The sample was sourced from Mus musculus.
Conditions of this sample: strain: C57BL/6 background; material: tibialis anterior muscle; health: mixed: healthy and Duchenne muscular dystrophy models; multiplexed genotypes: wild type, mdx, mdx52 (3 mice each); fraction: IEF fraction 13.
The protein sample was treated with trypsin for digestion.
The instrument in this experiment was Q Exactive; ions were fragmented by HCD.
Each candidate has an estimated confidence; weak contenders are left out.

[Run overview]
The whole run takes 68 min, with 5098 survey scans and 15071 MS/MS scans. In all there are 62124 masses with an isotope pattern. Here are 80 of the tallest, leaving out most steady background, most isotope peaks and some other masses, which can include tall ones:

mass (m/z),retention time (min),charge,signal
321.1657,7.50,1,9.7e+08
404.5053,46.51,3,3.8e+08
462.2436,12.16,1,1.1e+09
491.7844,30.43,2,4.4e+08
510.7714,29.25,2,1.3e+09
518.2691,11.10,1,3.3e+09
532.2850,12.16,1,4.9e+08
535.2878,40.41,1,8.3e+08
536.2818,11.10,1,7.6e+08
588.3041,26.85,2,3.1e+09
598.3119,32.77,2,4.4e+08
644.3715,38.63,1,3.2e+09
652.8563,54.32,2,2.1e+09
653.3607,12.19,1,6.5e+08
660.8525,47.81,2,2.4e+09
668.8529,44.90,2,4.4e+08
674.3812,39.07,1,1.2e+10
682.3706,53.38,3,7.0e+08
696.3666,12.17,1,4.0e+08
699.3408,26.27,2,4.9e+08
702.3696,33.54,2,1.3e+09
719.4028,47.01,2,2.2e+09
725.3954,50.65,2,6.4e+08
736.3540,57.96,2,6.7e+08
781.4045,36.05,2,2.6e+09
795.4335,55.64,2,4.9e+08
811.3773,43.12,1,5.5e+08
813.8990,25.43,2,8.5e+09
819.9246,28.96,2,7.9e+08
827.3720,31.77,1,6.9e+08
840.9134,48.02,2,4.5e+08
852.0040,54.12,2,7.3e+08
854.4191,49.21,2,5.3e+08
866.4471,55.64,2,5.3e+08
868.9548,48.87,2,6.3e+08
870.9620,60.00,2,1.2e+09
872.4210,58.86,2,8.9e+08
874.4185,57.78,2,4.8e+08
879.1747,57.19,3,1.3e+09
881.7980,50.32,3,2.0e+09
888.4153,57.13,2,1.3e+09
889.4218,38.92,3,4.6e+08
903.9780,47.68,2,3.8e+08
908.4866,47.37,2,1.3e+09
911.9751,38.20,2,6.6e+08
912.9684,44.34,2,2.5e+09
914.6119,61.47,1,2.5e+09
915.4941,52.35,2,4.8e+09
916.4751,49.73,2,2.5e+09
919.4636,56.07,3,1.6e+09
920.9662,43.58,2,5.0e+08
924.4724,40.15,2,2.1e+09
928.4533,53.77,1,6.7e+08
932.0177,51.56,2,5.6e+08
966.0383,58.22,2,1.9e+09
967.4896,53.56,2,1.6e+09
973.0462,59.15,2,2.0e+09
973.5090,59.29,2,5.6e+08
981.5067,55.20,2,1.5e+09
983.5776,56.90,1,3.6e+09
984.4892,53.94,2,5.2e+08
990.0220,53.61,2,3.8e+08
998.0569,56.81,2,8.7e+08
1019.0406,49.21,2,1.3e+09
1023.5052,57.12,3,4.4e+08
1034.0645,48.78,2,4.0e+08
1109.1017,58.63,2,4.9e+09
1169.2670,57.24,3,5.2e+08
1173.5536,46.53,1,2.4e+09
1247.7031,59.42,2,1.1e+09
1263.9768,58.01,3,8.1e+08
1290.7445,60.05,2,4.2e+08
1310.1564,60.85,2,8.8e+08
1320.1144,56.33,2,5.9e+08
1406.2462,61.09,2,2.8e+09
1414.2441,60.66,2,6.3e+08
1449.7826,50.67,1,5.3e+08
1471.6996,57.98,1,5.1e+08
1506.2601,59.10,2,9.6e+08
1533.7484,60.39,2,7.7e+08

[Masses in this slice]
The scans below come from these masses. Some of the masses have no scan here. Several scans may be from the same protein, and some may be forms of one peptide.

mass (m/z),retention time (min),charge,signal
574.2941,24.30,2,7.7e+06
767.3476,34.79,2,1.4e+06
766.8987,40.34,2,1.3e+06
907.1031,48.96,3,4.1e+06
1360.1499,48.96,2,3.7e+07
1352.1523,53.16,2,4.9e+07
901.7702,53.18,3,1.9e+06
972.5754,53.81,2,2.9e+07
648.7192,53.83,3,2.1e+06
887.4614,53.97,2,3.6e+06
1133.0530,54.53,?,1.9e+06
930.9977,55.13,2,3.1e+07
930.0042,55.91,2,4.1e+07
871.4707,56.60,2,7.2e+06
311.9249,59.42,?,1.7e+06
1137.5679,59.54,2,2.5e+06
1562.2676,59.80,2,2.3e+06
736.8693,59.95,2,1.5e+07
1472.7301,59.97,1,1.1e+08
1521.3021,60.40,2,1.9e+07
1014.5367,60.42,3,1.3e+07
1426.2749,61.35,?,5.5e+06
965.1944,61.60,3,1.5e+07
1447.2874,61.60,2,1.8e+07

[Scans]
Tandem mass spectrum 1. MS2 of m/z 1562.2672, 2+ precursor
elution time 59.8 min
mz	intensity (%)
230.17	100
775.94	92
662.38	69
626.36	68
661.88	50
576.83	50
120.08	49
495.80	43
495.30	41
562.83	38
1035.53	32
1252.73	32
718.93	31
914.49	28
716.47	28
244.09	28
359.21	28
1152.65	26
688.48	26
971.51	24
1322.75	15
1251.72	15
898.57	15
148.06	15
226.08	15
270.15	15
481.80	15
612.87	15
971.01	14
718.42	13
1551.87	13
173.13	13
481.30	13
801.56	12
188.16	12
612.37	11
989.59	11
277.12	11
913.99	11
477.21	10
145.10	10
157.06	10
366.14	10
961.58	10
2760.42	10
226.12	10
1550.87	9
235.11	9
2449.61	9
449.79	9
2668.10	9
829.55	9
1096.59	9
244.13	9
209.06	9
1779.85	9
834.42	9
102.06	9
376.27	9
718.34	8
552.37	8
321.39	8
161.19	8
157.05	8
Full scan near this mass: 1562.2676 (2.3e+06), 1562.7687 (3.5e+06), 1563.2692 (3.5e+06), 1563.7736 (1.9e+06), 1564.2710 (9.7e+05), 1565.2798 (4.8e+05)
Peak annotations:
y1	148.06
b1	359.21
b2	716.47
b3	829.55
b4	989.59
b5	1152.65
b6	1251.72
b7	1322.75
b9	1550.87
b12(2+)	971.01
b13(2+)	1035.53
a2	688.48
a3	801.56
a4	961.58
ATA-H2O internal	226.12
ATA internal	244.13
imm E	102.06
imm F	120.08
tag ion	230.17
b12(2+) 13C	971.51
b9 13C	1551.87
Shortlist:
1. (+229.16)-EK(+229.16)LC(+57.02)YVALDFENEMATAASSSSLE (confidence 0.90)

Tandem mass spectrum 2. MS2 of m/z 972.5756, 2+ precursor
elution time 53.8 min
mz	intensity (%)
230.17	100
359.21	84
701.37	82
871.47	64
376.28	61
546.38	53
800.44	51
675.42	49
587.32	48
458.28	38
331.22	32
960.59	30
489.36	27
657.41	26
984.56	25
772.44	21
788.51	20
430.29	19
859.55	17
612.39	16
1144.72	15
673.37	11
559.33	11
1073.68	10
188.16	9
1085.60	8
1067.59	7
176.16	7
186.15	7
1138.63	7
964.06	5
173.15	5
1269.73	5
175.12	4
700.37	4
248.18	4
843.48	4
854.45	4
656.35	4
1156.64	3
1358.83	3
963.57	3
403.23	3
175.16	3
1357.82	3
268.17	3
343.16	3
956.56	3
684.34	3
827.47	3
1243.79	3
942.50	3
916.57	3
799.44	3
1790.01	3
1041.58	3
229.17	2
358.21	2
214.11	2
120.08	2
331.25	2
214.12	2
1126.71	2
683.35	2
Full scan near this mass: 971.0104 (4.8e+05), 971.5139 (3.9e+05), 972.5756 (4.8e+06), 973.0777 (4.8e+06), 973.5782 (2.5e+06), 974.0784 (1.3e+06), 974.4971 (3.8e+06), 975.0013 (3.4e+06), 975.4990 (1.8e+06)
Peak annotations:
y1	376.28
y2	489.36
y3	546.38
y4	675.42
y5	788.51
y6	859.55
y7	960.59
y8	1073.68
y9	1144.72
y10	1243.79
y11	1357.82
b1	359.21
b2	458.28
b3	587.32
b4	701.37
b5	800.44
b6	871.47
b7	984.56
b8	1085.60
b9	1156.64
b10	1269.73
y4-H2O	657.41
y9-H2O	1126.71
b4-H2O	683.35
b4-NH3	684.34
b6-NH3	854.45
b8-H2O	1067.59
b9-H2O	1138.63
a1	331.22
a2	430.29
a3	559.33
a4	673.37
a5	772.44
a6	843.48
a7	956.56
prec-H2O(2+)	963.57
prec-NH3(2+)	964.06
NV internal	214.12
VEN internal	343.16
tag ion	230.17
y11 13C	1358.83
Shortlist:
1. (+229.16)-EVENVAITALEGLK(+229.16) (confidence 0.99)

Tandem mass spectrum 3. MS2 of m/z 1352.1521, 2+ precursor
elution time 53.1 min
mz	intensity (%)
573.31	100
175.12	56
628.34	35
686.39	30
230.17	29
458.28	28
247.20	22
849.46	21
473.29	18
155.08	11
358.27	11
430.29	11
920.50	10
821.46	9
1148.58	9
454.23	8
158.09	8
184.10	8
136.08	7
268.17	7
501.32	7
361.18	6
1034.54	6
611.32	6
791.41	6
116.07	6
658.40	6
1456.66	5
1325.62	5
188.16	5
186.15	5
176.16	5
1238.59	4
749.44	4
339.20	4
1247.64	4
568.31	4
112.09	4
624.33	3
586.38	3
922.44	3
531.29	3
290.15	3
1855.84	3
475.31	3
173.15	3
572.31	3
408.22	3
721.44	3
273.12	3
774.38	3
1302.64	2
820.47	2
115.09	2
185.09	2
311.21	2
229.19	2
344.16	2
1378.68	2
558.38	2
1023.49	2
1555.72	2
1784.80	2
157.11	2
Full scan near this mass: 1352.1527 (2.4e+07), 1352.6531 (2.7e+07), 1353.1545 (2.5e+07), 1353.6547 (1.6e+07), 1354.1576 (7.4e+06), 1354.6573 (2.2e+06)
Peak annotations:
y1	175.12
y2	290.15
y3	361.18
y5	531.29
y6	628.34
y7	791.41
y8	922.44
y9	1023.49
y12	1238.59
y13	1325.62
y14	1456.66
y15	1555.72
b1	458.28
b2	573.31
b3	686.39
b4	849.46
b5	920.50
b6	1034.54
b7	1148.58
b8	1247.64
b9	1378.68
y1-H2O	157.11
y1-NH3	158.09
y2-NH3	273.12
y3-NH3	344.16
y6-NH3	611.32
y7-NH3	774.38
a1	430.29
a3	658.40
a4	821.46
PG internal	155.08
PGI internal	268.17
PGIA internal	339.20
PGIAD internal	454.23
imm R-NH3	112.09
imm Y	136.08
tag ion	230.17
Shortlist:
1. (+229.16)-K(+100.02)DLYANNVMSGGTTMYPGIADR (confidence 0.90)

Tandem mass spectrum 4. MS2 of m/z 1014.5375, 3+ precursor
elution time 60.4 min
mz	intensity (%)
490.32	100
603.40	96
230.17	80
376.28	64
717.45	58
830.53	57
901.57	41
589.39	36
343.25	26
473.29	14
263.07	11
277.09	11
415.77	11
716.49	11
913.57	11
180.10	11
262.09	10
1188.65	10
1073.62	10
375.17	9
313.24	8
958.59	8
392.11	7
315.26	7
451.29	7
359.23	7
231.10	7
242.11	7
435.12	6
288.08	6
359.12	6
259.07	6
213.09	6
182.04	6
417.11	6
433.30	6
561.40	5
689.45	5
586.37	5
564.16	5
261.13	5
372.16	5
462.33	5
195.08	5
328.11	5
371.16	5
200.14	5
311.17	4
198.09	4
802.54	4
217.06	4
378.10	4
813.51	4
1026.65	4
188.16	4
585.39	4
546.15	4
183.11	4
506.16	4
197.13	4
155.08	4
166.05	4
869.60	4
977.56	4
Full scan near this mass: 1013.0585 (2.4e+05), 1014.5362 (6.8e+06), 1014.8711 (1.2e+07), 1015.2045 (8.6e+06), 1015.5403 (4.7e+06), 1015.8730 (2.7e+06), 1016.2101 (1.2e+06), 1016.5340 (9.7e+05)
Peak annotations:
y1	376.28
y3	603.40
y4	716.49
y5(2+)	415.77
y6	977.56
b1	343.25
b2	490.32
b3	589.39
b4	717.45
b5	830.53
b6	901.57
b7	958.59
b8	1073.62
b9	1188.65
y2-NH3	473.29
y3-H2O	585.39
y3-NH3	586.37
y6-CH4SO	913.57
y7-CH4SO	1026.65
b5-NH3	813.51
a1	315.26
a2	462.33
a3	561.40
a4	689.45
a5	802.54
TE-H2O internal	213.09
TE internal	231.10
M(+15.99)E-H2O internal	259.07
LM(+15.99) internal	261.13
M(+15.99)N internal	262.09
DM(+15.99) internal	263.07
M(+15.99)E internal	277.09
GDD internal	288.08
AGDD internal	359.12
LM(+15.99)N internal	375.17
DDM(+15.99) internal	378.10
DM(+15.99)E internal	392.11
GDDM(+15.99) internal	435.12
tag ion	230.17
Shortlist:
1. (+229.16)-LFVQLAGDDM(+15.99)EVSATELM(+15.99)NILNK(+229.16) (confidence 0.99)

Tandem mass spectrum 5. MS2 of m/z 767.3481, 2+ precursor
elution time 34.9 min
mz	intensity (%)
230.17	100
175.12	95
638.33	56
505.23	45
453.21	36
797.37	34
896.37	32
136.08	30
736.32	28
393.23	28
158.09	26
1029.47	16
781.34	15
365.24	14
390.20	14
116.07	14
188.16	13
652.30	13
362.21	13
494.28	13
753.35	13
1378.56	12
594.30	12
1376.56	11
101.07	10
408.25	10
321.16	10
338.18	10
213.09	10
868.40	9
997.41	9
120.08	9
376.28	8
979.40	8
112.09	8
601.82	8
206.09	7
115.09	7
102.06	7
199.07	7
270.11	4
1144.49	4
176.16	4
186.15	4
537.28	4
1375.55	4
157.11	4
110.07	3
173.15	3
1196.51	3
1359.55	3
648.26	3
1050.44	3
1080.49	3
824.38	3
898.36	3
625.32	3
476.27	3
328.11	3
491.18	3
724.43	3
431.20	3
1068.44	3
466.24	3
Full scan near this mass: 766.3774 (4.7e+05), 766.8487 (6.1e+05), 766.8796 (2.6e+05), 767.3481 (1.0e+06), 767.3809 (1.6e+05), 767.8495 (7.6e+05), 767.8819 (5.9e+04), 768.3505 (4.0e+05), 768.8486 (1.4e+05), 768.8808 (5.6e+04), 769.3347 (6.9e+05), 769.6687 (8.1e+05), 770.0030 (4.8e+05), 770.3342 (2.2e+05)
Peak annotations:
y1	175.12
y2	338.18
y3	466.24
y4	537.28
y5	638.33
y6	753.35
y8	1029.47
y9	1144.49
b1	390.20
b2	505.23
b3	652.30
b4	781.34
b5	896.37
b6	997.41
b7	1068.44
b8	1196.51
y1-H2O	157.11
y1-NH3	158.09
y2-NH3	321.16
y6-NH3	736.32
b6-H2O	979.40
b7-H2O	1050.44
a1	362.21
imm Q	101.07
imm E	102.06
imm R-NH3	112.09
imm F	120.08
imm Y	136.08
tag ion	230.17
Shortlist:
1. (+229.16)-C(+57.02)DFEDTAQYR (confidence 0.99)

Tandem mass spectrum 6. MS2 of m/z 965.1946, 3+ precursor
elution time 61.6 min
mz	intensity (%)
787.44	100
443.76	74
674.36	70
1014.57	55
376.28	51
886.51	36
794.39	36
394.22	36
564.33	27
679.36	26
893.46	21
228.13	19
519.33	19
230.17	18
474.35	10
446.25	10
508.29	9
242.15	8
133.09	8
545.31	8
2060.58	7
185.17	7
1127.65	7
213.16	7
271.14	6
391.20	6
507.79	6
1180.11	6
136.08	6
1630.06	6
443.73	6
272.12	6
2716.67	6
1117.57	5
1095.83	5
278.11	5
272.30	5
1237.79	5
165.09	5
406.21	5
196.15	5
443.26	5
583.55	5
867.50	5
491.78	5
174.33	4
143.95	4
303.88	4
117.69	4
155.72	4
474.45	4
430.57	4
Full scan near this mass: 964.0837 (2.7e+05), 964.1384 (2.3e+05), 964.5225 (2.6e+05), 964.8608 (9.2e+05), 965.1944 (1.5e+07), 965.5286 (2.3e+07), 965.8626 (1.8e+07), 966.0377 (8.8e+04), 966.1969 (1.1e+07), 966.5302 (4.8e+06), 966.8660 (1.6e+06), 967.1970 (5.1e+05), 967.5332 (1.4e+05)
Peak annotations:
y1	376.28
y2	519.33
y3	679.36
y4	794.39
y5	893.46
b2	446.25
b3	545.31
b4	674.36
b5	787.44
b6	886.51
b7	1014.57
b8	1127.65
LV-CO internal	185.17
LV internal	213.16
VQ internal	228.13
QI internal	242.15
GVN internal	271.14
DGV internal	272.12
NY internal	278.11
NYL internal	391.20
imm Y	136.08
tag ion	230.17
Shortlist:
1. (+229.16)-SEVELVQIVIDGVNYLVDC(+57.02)E(+14.02)K(+229.16) (confidence 0.90)

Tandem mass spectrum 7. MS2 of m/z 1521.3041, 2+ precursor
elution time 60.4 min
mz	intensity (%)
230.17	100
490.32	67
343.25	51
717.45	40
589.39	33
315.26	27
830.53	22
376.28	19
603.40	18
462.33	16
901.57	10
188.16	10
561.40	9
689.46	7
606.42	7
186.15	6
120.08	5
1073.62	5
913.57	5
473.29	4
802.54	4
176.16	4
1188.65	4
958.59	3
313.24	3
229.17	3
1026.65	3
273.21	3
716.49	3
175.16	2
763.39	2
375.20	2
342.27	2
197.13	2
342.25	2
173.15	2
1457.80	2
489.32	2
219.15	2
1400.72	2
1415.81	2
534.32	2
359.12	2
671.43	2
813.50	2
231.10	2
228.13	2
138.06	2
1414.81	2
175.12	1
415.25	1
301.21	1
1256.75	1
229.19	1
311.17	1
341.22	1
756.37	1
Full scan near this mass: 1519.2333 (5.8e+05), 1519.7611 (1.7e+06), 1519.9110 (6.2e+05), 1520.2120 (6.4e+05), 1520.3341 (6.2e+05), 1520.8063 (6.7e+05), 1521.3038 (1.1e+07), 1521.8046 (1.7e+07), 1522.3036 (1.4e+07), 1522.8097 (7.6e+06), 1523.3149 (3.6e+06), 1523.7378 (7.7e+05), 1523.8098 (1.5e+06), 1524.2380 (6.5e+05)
Same neutral mass as scan 4, in a different charge state and at about the same time. Shared peaks include scan 4's b5, b6, b7, b8, b9, y1, y3 and y4.
Peak annotations:
y1	376.28
y3	603.40
y4	716.49
b1	343.25
b2	490.32
b3	589.39
b4	717.45
b5	830.53
b6	901.57
b7	958.59
b8	1073.62
b9	1188.65
y2-NH3	473.29
y6-CH4SO	913.57
y7-CH4SO	1026.65
y9-CH4SO	1256.75
y11-CH4SO	1414.81
b5-NH3	813.50
b11-CH4SO	1400.72
a1	315.26
a2	462.33
a3	561.40
a4	689.46
a5	802.54
VQ internal	228.13
TE internal	231.10
VQL internal	341.22
AGDD internal	359.12
FVQ internal	375.20
imm F	120.08
tag ion	230.17
y11-CH4SO 13C	1415.81
Shortlist:
1. (+229.16)-LFVQLAGDDM(+15.99)EVSATELM(+15.99)NILNK(+229.16) (confidence 0.99)

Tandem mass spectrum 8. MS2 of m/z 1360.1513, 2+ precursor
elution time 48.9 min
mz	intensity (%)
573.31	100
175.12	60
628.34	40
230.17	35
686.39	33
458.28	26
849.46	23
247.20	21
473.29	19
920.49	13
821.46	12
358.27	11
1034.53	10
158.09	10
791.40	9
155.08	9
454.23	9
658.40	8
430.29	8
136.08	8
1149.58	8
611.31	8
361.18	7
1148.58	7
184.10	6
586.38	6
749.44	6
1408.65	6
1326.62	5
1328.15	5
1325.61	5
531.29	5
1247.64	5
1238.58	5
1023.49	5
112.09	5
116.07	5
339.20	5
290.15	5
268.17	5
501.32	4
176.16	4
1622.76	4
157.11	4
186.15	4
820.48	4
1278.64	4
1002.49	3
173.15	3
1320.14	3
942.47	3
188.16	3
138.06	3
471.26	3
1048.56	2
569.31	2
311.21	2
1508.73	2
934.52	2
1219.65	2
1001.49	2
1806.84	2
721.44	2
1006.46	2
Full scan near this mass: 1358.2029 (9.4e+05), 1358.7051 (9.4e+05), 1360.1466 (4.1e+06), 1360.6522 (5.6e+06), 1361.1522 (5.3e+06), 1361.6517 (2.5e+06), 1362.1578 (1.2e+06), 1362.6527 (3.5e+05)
Compared with scan 3, this peptide measures about 16.00 Da heavier. Recurring here: that scan's y2, y3, y5, y6, y7, y9, y12 and y13.
Peak annotations:
y1	175.12
y2	290.15
y3	361.18
y5	531.29
y6	628.34
y7	791.40
y9	1023.49
y12	1238.58
y13	1325.61
b1	458.28
b2	573.31
b3	686.39
b4	849.46
b5	920.49
b6	1034.53
b7	1148.58
b8	1247.64
y1-H2O	157.11
y1-NH3	158.09
y6-NH3	611.31
y9-NH3	1006.46
y14-CH4SO	1408.65
y18-CH4SO	1806.84
a1	430.29
a3	658.40
a4	821.46
a8	1219.65
prec-CH4SO(2+)	1328.15
PG internal	155.08
PGI internal	268.17
PGIA internal	339.20
PGIAD internal	454.23
imm R-NH3	112.09
imm Y	136.08
tag ion	230.17
b7 13C	1149.58
y13 13C	1326.62
Shortlist:
1. (+229.16)-K(+100.02)DLYANNVM(+15.99)SGGTTMYPGIADR (confidence 0.90)

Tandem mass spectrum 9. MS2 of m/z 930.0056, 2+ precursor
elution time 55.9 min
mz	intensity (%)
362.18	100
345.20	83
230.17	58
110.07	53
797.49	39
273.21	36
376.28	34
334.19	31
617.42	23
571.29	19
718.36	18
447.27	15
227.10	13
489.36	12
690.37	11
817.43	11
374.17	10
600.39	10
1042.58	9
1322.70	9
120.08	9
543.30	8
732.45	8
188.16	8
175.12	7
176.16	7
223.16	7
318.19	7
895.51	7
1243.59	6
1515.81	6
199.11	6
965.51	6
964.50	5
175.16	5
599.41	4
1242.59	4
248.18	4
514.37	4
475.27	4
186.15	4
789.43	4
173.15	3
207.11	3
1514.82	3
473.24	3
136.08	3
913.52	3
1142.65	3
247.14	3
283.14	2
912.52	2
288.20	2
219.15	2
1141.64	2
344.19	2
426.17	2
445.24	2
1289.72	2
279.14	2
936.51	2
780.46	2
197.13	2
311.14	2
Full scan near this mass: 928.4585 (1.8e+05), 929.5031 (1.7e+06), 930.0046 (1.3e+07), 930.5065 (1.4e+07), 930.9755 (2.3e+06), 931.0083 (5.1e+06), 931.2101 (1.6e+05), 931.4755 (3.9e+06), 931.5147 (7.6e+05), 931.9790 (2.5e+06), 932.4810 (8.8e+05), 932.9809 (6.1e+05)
Peak annotations:
y1	376.28
y2	489.36
y3	617.42
y4	732.45
y5	895.51
y6	1042.58
y7	1141.64
y10	1514.82
b1	345.20
b3	571.29
b4	718.36
b5	817.43
b6	964.50
b8	1242.59
y3-H2O	599.41
y3-NH3	600.39
a3	543.30
a4	690.37
a5	789.43
a6	936.51
PEF internal	374.17
FYD internal	426.17
PEFV internal	473.24
imm F	120.08
imm Y	136.08
tag ion	230.17
b6 13C	965.51
y7 13C	1142.65
b8 13C	1243.59
y10 13C	1515.81
Shortlist:
1. (+229.16)-DPEFVFYDQLK(+229.16) (confidence 0.99)

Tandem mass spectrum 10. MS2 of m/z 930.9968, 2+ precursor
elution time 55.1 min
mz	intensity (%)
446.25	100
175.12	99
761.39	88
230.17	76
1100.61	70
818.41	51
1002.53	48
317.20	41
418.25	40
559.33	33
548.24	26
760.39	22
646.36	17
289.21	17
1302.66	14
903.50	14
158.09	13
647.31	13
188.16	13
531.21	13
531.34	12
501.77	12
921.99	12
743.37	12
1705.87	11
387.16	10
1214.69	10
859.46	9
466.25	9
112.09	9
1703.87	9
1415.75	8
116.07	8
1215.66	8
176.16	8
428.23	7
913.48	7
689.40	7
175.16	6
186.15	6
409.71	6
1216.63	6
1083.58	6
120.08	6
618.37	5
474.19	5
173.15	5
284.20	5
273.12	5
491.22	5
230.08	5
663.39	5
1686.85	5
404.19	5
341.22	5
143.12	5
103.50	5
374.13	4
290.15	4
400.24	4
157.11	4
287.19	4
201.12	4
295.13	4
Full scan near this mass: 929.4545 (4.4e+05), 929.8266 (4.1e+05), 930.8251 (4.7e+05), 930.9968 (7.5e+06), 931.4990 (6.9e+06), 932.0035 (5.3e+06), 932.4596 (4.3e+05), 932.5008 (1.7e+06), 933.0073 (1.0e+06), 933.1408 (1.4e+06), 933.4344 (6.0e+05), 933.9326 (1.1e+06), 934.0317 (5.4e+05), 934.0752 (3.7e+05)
Peak annotations:
y1	175.12
y2	290.15
y3	404.19
y4	491.22
y5	548.24
y6	647.31
y7	760.39
y8	859.46
y11	1100.61
y13	1302.66
y14	1415.75
b1	317.20
b2	446.25
b3	559.33
b4	646.36
b5	761.39
b6	818.41
b8	1002.53
b10	1214.69
y1-H2O	157.11
y1-NH3	158.09
y2-NH3	273.12
y3-NH3	387.16
y4-NH3	474.19
y5-NH3	531.21
b2-H2O	428.23
b5-H2O	743.37
b7-H2O	913.48
b9-H2O	1083.58
a1	289.21
a2	418.25
a3	531.34
a4	618.37
prec-H2O(2+)	921.99
LS internal	201.12
ND internal	230.08
IAV internal	284.20
GIAV internal	341.22
GSND internal	374.13
imm R-NH3	112.09
tag ion	230.17
Shortlist:
1. (+229.16)-SELSDGIAVLVGSNDR (confidence 0.99)

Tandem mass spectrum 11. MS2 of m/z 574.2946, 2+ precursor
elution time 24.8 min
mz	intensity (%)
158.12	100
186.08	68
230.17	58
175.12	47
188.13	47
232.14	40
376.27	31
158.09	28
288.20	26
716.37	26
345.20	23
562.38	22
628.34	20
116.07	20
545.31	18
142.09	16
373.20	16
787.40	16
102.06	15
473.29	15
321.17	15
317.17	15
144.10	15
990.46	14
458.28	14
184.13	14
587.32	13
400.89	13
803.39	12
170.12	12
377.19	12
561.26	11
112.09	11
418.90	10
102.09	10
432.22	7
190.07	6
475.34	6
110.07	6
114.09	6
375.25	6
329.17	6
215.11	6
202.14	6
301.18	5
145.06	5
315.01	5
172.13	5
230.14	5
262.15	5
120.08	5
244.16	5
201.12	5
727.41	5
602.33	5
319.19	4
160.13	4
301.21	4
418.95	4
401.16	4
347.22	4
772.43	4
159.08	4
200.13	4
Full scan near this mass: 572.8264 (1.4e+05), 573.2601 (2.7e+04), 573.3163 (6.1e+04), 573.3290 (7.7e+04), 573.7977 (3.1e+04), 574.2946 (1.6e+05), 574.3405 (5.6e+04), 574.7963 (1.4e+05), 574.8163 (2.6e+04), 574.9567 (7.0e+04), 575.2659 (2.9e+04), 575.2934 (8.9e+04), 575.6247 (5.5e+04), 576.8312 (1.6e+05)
Peak annotations:
y1	175.12
y2	232.14
y4	432.22
y5	561.26
y7	803.39
b1	345.20
b2	458.28
b3	587.32
b4	716.37
b5	787.40
y1-NH3	158.09
y2-NH3	215.11
imm E	102.06
imm R-NH3	112.09
tag ion	230.17
Shortlist:
1. (+229.16)-DLEEAEGR (confidence 0.99)

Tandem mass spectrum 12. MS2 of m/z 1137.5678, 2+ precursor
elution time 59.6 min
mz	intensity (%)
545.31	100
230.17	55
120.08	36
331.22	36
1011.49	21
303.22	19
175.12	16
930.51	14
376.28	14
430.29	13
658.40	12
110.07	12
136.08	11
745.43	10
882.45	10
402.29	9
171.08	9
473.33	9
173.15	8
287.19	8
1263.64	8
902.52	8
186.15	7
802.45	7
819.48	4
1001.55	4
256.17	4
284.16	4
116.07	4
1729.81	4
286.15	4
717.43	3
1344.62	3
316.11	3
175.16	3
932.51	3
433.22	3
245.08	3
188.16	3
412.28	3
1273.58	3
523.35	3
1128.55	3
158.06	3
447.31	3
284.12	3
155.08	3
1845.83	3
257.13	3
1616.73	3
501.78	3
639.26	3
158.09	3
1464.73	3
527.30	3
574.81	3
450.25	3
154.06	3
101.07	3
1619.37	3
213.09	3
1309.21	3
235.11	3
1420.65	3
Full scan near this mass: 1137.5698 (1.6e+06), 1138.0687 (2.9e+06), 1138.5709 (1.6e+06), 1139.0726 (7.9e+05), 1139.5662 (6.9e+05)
Peak annotations:
y1	175.12
y3	450.25
y7	882.45
y8	1011.49
y10	1273.58
y11	1344.62
y14	1616.73
y15	1729.81
b1	331.22
b2	430.29
b3	545.31
b4	658.40
b5	745.43
b6	802.45
b7	930.51
b8	1001.55
b10	1263.64
y1-NH3	158.09
y2-NH3	286.15
y3-NH3	433.22
b2-H2O	412.28
b3-H2O	527.30
a1	303.22
a2	402.29
a5	717.43
a7	902.52
prec-H2O(2+)	1128.55
DE internal	245.08
GQA internal	257.13
DEA internal	316.11
imm Q	101.07
imm F	120.08
tag ion	230.17
Shortlist:
1. (+229.16)-TVDLSGQAFDEAFAE(+14.02)FQR (confidence 0.80)
2. another sequence or form (confidence 0.20)

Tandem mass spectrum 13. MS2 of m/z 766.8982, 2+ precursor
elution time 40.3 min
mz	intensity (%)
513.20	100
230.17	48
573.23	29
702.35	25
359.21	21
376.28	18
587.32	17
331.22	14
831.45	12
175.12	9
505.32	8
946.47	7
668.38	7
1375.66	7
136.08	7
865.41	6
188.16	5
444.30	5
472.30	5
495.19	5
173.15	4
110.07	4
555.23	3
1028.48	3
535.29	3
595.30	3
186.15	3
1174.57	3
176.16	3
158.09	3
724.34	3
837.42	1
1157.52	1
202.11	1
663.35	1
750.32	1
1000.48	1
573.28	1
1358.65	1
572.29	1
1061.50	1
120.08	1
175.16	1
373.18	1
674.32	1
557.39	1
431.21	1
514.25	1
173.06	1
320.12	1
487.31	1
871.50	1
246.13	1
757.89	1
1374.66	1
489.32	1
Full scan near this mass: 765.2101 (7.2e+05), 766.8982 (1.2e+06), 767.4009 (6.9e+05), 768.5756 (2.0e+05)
Peak annotations:
y1	376.28
y2	505.32
y3	668.38
y4	831.45
y5	946.47
y6	1061.50
b1	359.21
b2	472.30
b3	587.32
b4	702.35
b5	865.41
b6	1028.48
b7	1157.52
y2-H2O	487.31
a1	331.22
a2	444.30
a5	837.42
a6	1000.48
prec-H2O(2+)	757.89
imm Y	136.08
tag ion	230.17
Shortlist:
1. (+229.16)-ELDDYYEK(+229.16) (confidence 0.99)

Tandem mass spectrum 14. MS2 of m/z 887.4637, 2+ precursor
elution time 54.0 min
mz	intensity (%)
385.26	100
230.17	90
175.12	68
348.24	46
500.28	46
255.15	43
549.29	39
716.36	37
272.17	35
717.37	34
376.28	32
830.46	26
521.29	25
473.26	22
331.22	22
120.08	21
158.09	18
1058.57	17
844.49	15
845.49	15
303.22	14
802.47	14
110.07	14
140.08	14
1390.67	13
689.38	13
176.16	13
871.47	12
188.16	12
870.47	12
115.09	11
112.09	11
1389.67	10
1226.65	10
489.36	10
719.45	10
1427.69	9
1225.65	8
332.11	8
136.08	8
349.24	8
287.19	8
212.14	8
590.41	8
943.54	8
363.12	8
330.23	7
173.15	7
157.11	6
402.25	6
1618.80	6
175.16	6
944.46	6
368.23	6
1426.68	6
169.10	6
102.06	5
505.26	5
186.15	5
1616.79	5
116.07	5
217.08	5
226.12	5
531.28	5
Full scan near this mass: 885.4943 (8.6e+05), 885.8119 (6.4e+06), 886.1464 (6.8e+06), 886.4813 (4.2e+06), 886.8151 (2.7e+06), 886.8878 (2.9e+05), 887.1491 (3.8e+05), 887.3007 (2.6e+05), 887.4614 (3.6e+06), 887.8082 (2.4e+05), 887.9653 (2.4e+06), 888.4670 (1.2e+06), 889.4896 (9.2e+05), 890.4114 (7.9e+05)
Peak annotations:
y1	175.12
y2	272.17
y3	385.26
y4	500.28
y6	716.36
y8	944.46
y11	1225.65
b1	331.22
b2	549.29
b4	717.37
b5	830.46
b6	943.54
b7	1058.57
b10	1389.67
y1-H2O	157.11
y1-NH3	158.09
y2-NH3	255.15
y3-NH3	368.23
y12-NH3	1426.68
b2-H2O	531.28
a1	303.22
a2	521.29
a4	689.38
a5	802.47
PA internal	169.10
DT internal	217.08
DTD internal	332.11
imm R-NH3	112.09
tag ion	230.17
y11 13C	1226.65
b10 13C	1390.67
y12-NH3 13C	1427.69
Shortlist:
1. (+229.16)-TW(+31.99)PAIIDTDDLPR (confidence 0.90)

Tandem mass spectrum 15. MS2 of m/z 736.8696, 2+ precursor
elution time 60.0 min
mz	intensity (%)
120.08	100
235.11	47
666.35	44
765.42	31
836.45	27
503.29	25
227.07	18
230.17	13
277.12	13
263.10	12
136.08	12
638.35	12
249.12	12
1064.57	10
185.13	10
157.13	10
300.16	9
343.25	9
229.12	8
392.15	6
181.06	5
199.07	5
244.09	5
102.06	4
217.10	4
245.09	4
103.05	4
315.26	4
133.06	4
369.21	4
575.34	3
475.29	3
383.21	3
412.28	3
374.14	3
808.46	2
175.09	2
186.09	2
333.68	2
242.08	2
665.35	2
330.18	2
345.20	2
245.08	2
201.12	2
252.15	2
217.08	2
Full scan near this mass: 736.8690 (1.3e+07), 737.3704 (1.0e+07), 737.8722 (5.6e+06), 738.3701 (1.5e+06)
Peak annotations:
y1	133.06
b1	343.25
b2	503.29
b3	666.35
b4	765.42
b5	836.45
b7	1064.57
y2-H2O	244.09
y2-NH3	245.08
y3-NH3	392.15
a1	315.26
a2	475.29
a3	638.35
a5	808.46
AL-CO internal	157.13
AL internal	185.13
LD-CO internal	201.12
LD internal	229.12
DF-CO internal	235.11
FE-CO internal	249.12
DF internal	263.10
FE internal	277.12
ALD internal	300.16
imm E	102.06
imm F	120.08
imm Y	136.08
tag ion	230.17
Shortlist:
1. (+229.16)-LC(+57.02)YVALDFEN (confidence 0.99)

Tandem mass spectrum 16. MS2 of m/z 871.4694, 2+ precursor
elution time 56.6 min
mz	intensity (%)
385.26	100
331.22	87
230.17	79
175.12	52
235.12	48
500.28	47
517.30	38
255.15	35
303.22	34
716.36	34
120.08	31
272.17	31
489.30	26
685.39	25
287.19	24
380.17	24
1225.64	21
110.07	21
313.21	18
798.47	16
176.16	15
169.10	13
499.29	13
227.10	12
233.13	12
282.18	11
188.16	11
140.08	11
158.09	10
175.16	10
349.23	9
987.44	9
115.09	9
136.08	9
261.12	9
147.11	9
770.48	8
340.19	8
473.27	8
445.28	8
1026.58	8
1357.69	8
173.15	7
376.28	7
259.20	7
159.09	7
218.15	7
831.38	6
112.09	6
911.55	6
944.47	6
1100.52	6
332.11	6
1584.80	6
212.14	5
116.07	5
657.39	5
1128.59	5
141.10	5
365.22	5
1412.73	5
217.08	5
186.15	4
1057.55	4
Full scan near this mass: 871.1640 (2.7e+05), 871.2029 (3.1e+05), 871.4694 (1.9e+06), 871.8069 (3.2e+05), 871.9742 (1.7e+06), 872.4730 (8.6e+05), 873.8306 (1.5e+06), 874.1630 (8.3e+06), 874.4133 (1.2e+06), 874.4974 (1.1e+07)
Against scan 14, the neutral mass is about 31.99 Da lighter. The peaks in common include that scan's b1, y1, y2, y3, y4, y6, y8 and y11. Moved by the same mass: that scan's b2 to 517.30, b4 to 685.39, b5 to 798.47, b6 to 911.55, b7 to 1026.58.
Peak annotations:
y1	175.12
y2	272.17
y3	385.26
y4	500.28
y6	716.36
y7	831.38
y8	944.47
y9	1057.55
y10	1128.59
y11	1225.64
b1	331.22
b2	517.30
b4	685.39
b5	798.47
b6	911.55
b7	1026.58
b10	1357.69
y1-NH3	158.09
y2-NH3	255.15
b2-H2O	499.29
a1	303.22
a2	489.30
a4	657.39
a5	770.48
PA-CO internal	141.10
PA internal	169.10
DT internal	217.08
PAI internal	282.18
DTD internal	332.11
imm R-NH3	112.09
imm W	159.09
tag ion	230.17
Shortlist:
1. (+229.16)-TWPAIIDTDDLPR (confidence 0.99)

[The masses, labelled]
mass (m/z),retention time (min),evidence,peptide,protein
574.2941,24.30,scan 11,(+229.16)-DLEEAEGR,Aldh18a1
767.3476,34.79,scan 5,(+229.16)-C(+57.02)DFEDTAQYR,Myom1
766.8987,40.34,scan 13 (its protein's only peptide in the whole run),(+229.16)-ELDDYYEK(+229.16),Ing1 (rests on one peptide)
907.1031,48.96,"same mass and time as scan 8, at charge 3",(+229.16)-K(+100.02)DLYANNVM(+15.99)SGGTTMYPGIADR,Acta1
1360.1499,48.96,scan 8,(+229.16)-K(+100.02)DLYANNVM(+15.99)SGGTTMYPGIADR,Acta1
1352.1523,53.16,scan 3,(+229.16)-K(+100.02)DLYANNVMSGGTTMYPGIADR,Acta1
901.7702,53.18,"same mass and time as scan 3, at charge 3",(+229.16)-K(+100.02)DLYANNVMSGGTTMYPGIADR,Acta1
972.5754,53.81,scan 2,(+229.16)-EVENVAITALEGLK(+229.16),Ckmt2
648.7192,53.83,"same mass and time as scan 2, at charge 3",(+229.16)-EVENVAITALEGLK(+229.16),Ckmt2
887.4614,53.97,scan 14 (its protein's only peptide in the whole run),(+229.16)-TW(+31.99)PAIIDTDDLPR,Dip2b (rests on one peptide)
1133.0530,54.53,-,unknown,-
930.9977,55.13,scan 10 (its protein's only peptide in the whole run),(+229.16)-SELSDGIAVLVGSNDR,Trim55 (rests on one peptide)
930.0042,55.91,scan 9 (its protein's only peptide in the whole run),(+229.16)-DPEFVFYDQLK(+229.16),Ncln (rests on one peptide)
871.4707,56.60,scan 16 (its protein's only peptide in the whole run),(+229.16)-TWPAIIDTDDLPR,Dip2b (rests on one peptide)
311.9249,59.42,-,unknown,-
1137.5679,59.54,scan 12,(+229.16)-TVDLSGQAFDEAFAE(+14.02)FQR (uncertain),"Myom1, if the peptide is right"
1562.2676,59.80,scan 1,(+229.16)-EK(+229.16)LC(+57.02)YVALDFENEMATAASSSSLE,Acta1 (or a close relative)
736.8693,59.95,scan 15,(+229.16)-LC(+57.02)YVALDFEN,Acta1 (or a close relative)
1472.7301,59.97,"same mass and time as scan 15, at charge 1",(+229.16)-LC(+57.02)YVALDFEN,Acta1 (or a close relative)
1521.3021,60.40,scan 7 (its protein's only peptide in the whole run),(+229.16)-LFVQLAGDDM(+15.99)EVSATELM(+15.99)NILNK(+229.16),Capns1 (rests on one peptide)
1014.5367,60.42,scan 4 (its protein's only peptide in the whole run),(+229.16)-LFVQLAGDDM(+15.99)EVSATELM(+15.99)NILNK(+229.16),Capns1 (rests on one peptide)
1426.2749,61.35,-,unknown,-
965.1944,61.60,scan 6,(+229.16)-SEVELVQIVIDGVNYLVDC(+57.02)E(+14.02)K(+229.16),Ckmt2
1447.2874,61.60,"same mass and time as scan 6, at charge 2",(+229.16)-SEVELVQIVIDGVNYLVDC(+57.02)E(+14.02)K(+229.16),Ckmt2

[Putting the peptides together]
- Scans 1, 3, 8 and 15: 3 peptides of Actin, alpha skeletal muscle (Acta1, P68134). These scans cover residues 216-239 and 293-314 of its 377 residues. 2 of the peptides could also come from a close relative.
- Scans 2 and 6: 2 peptides of Creatine kinase S-type, mitochondrial (Ckmt2, Q6P8J7). These scans cover residues 187-200 and 379-399 of its 419 residues.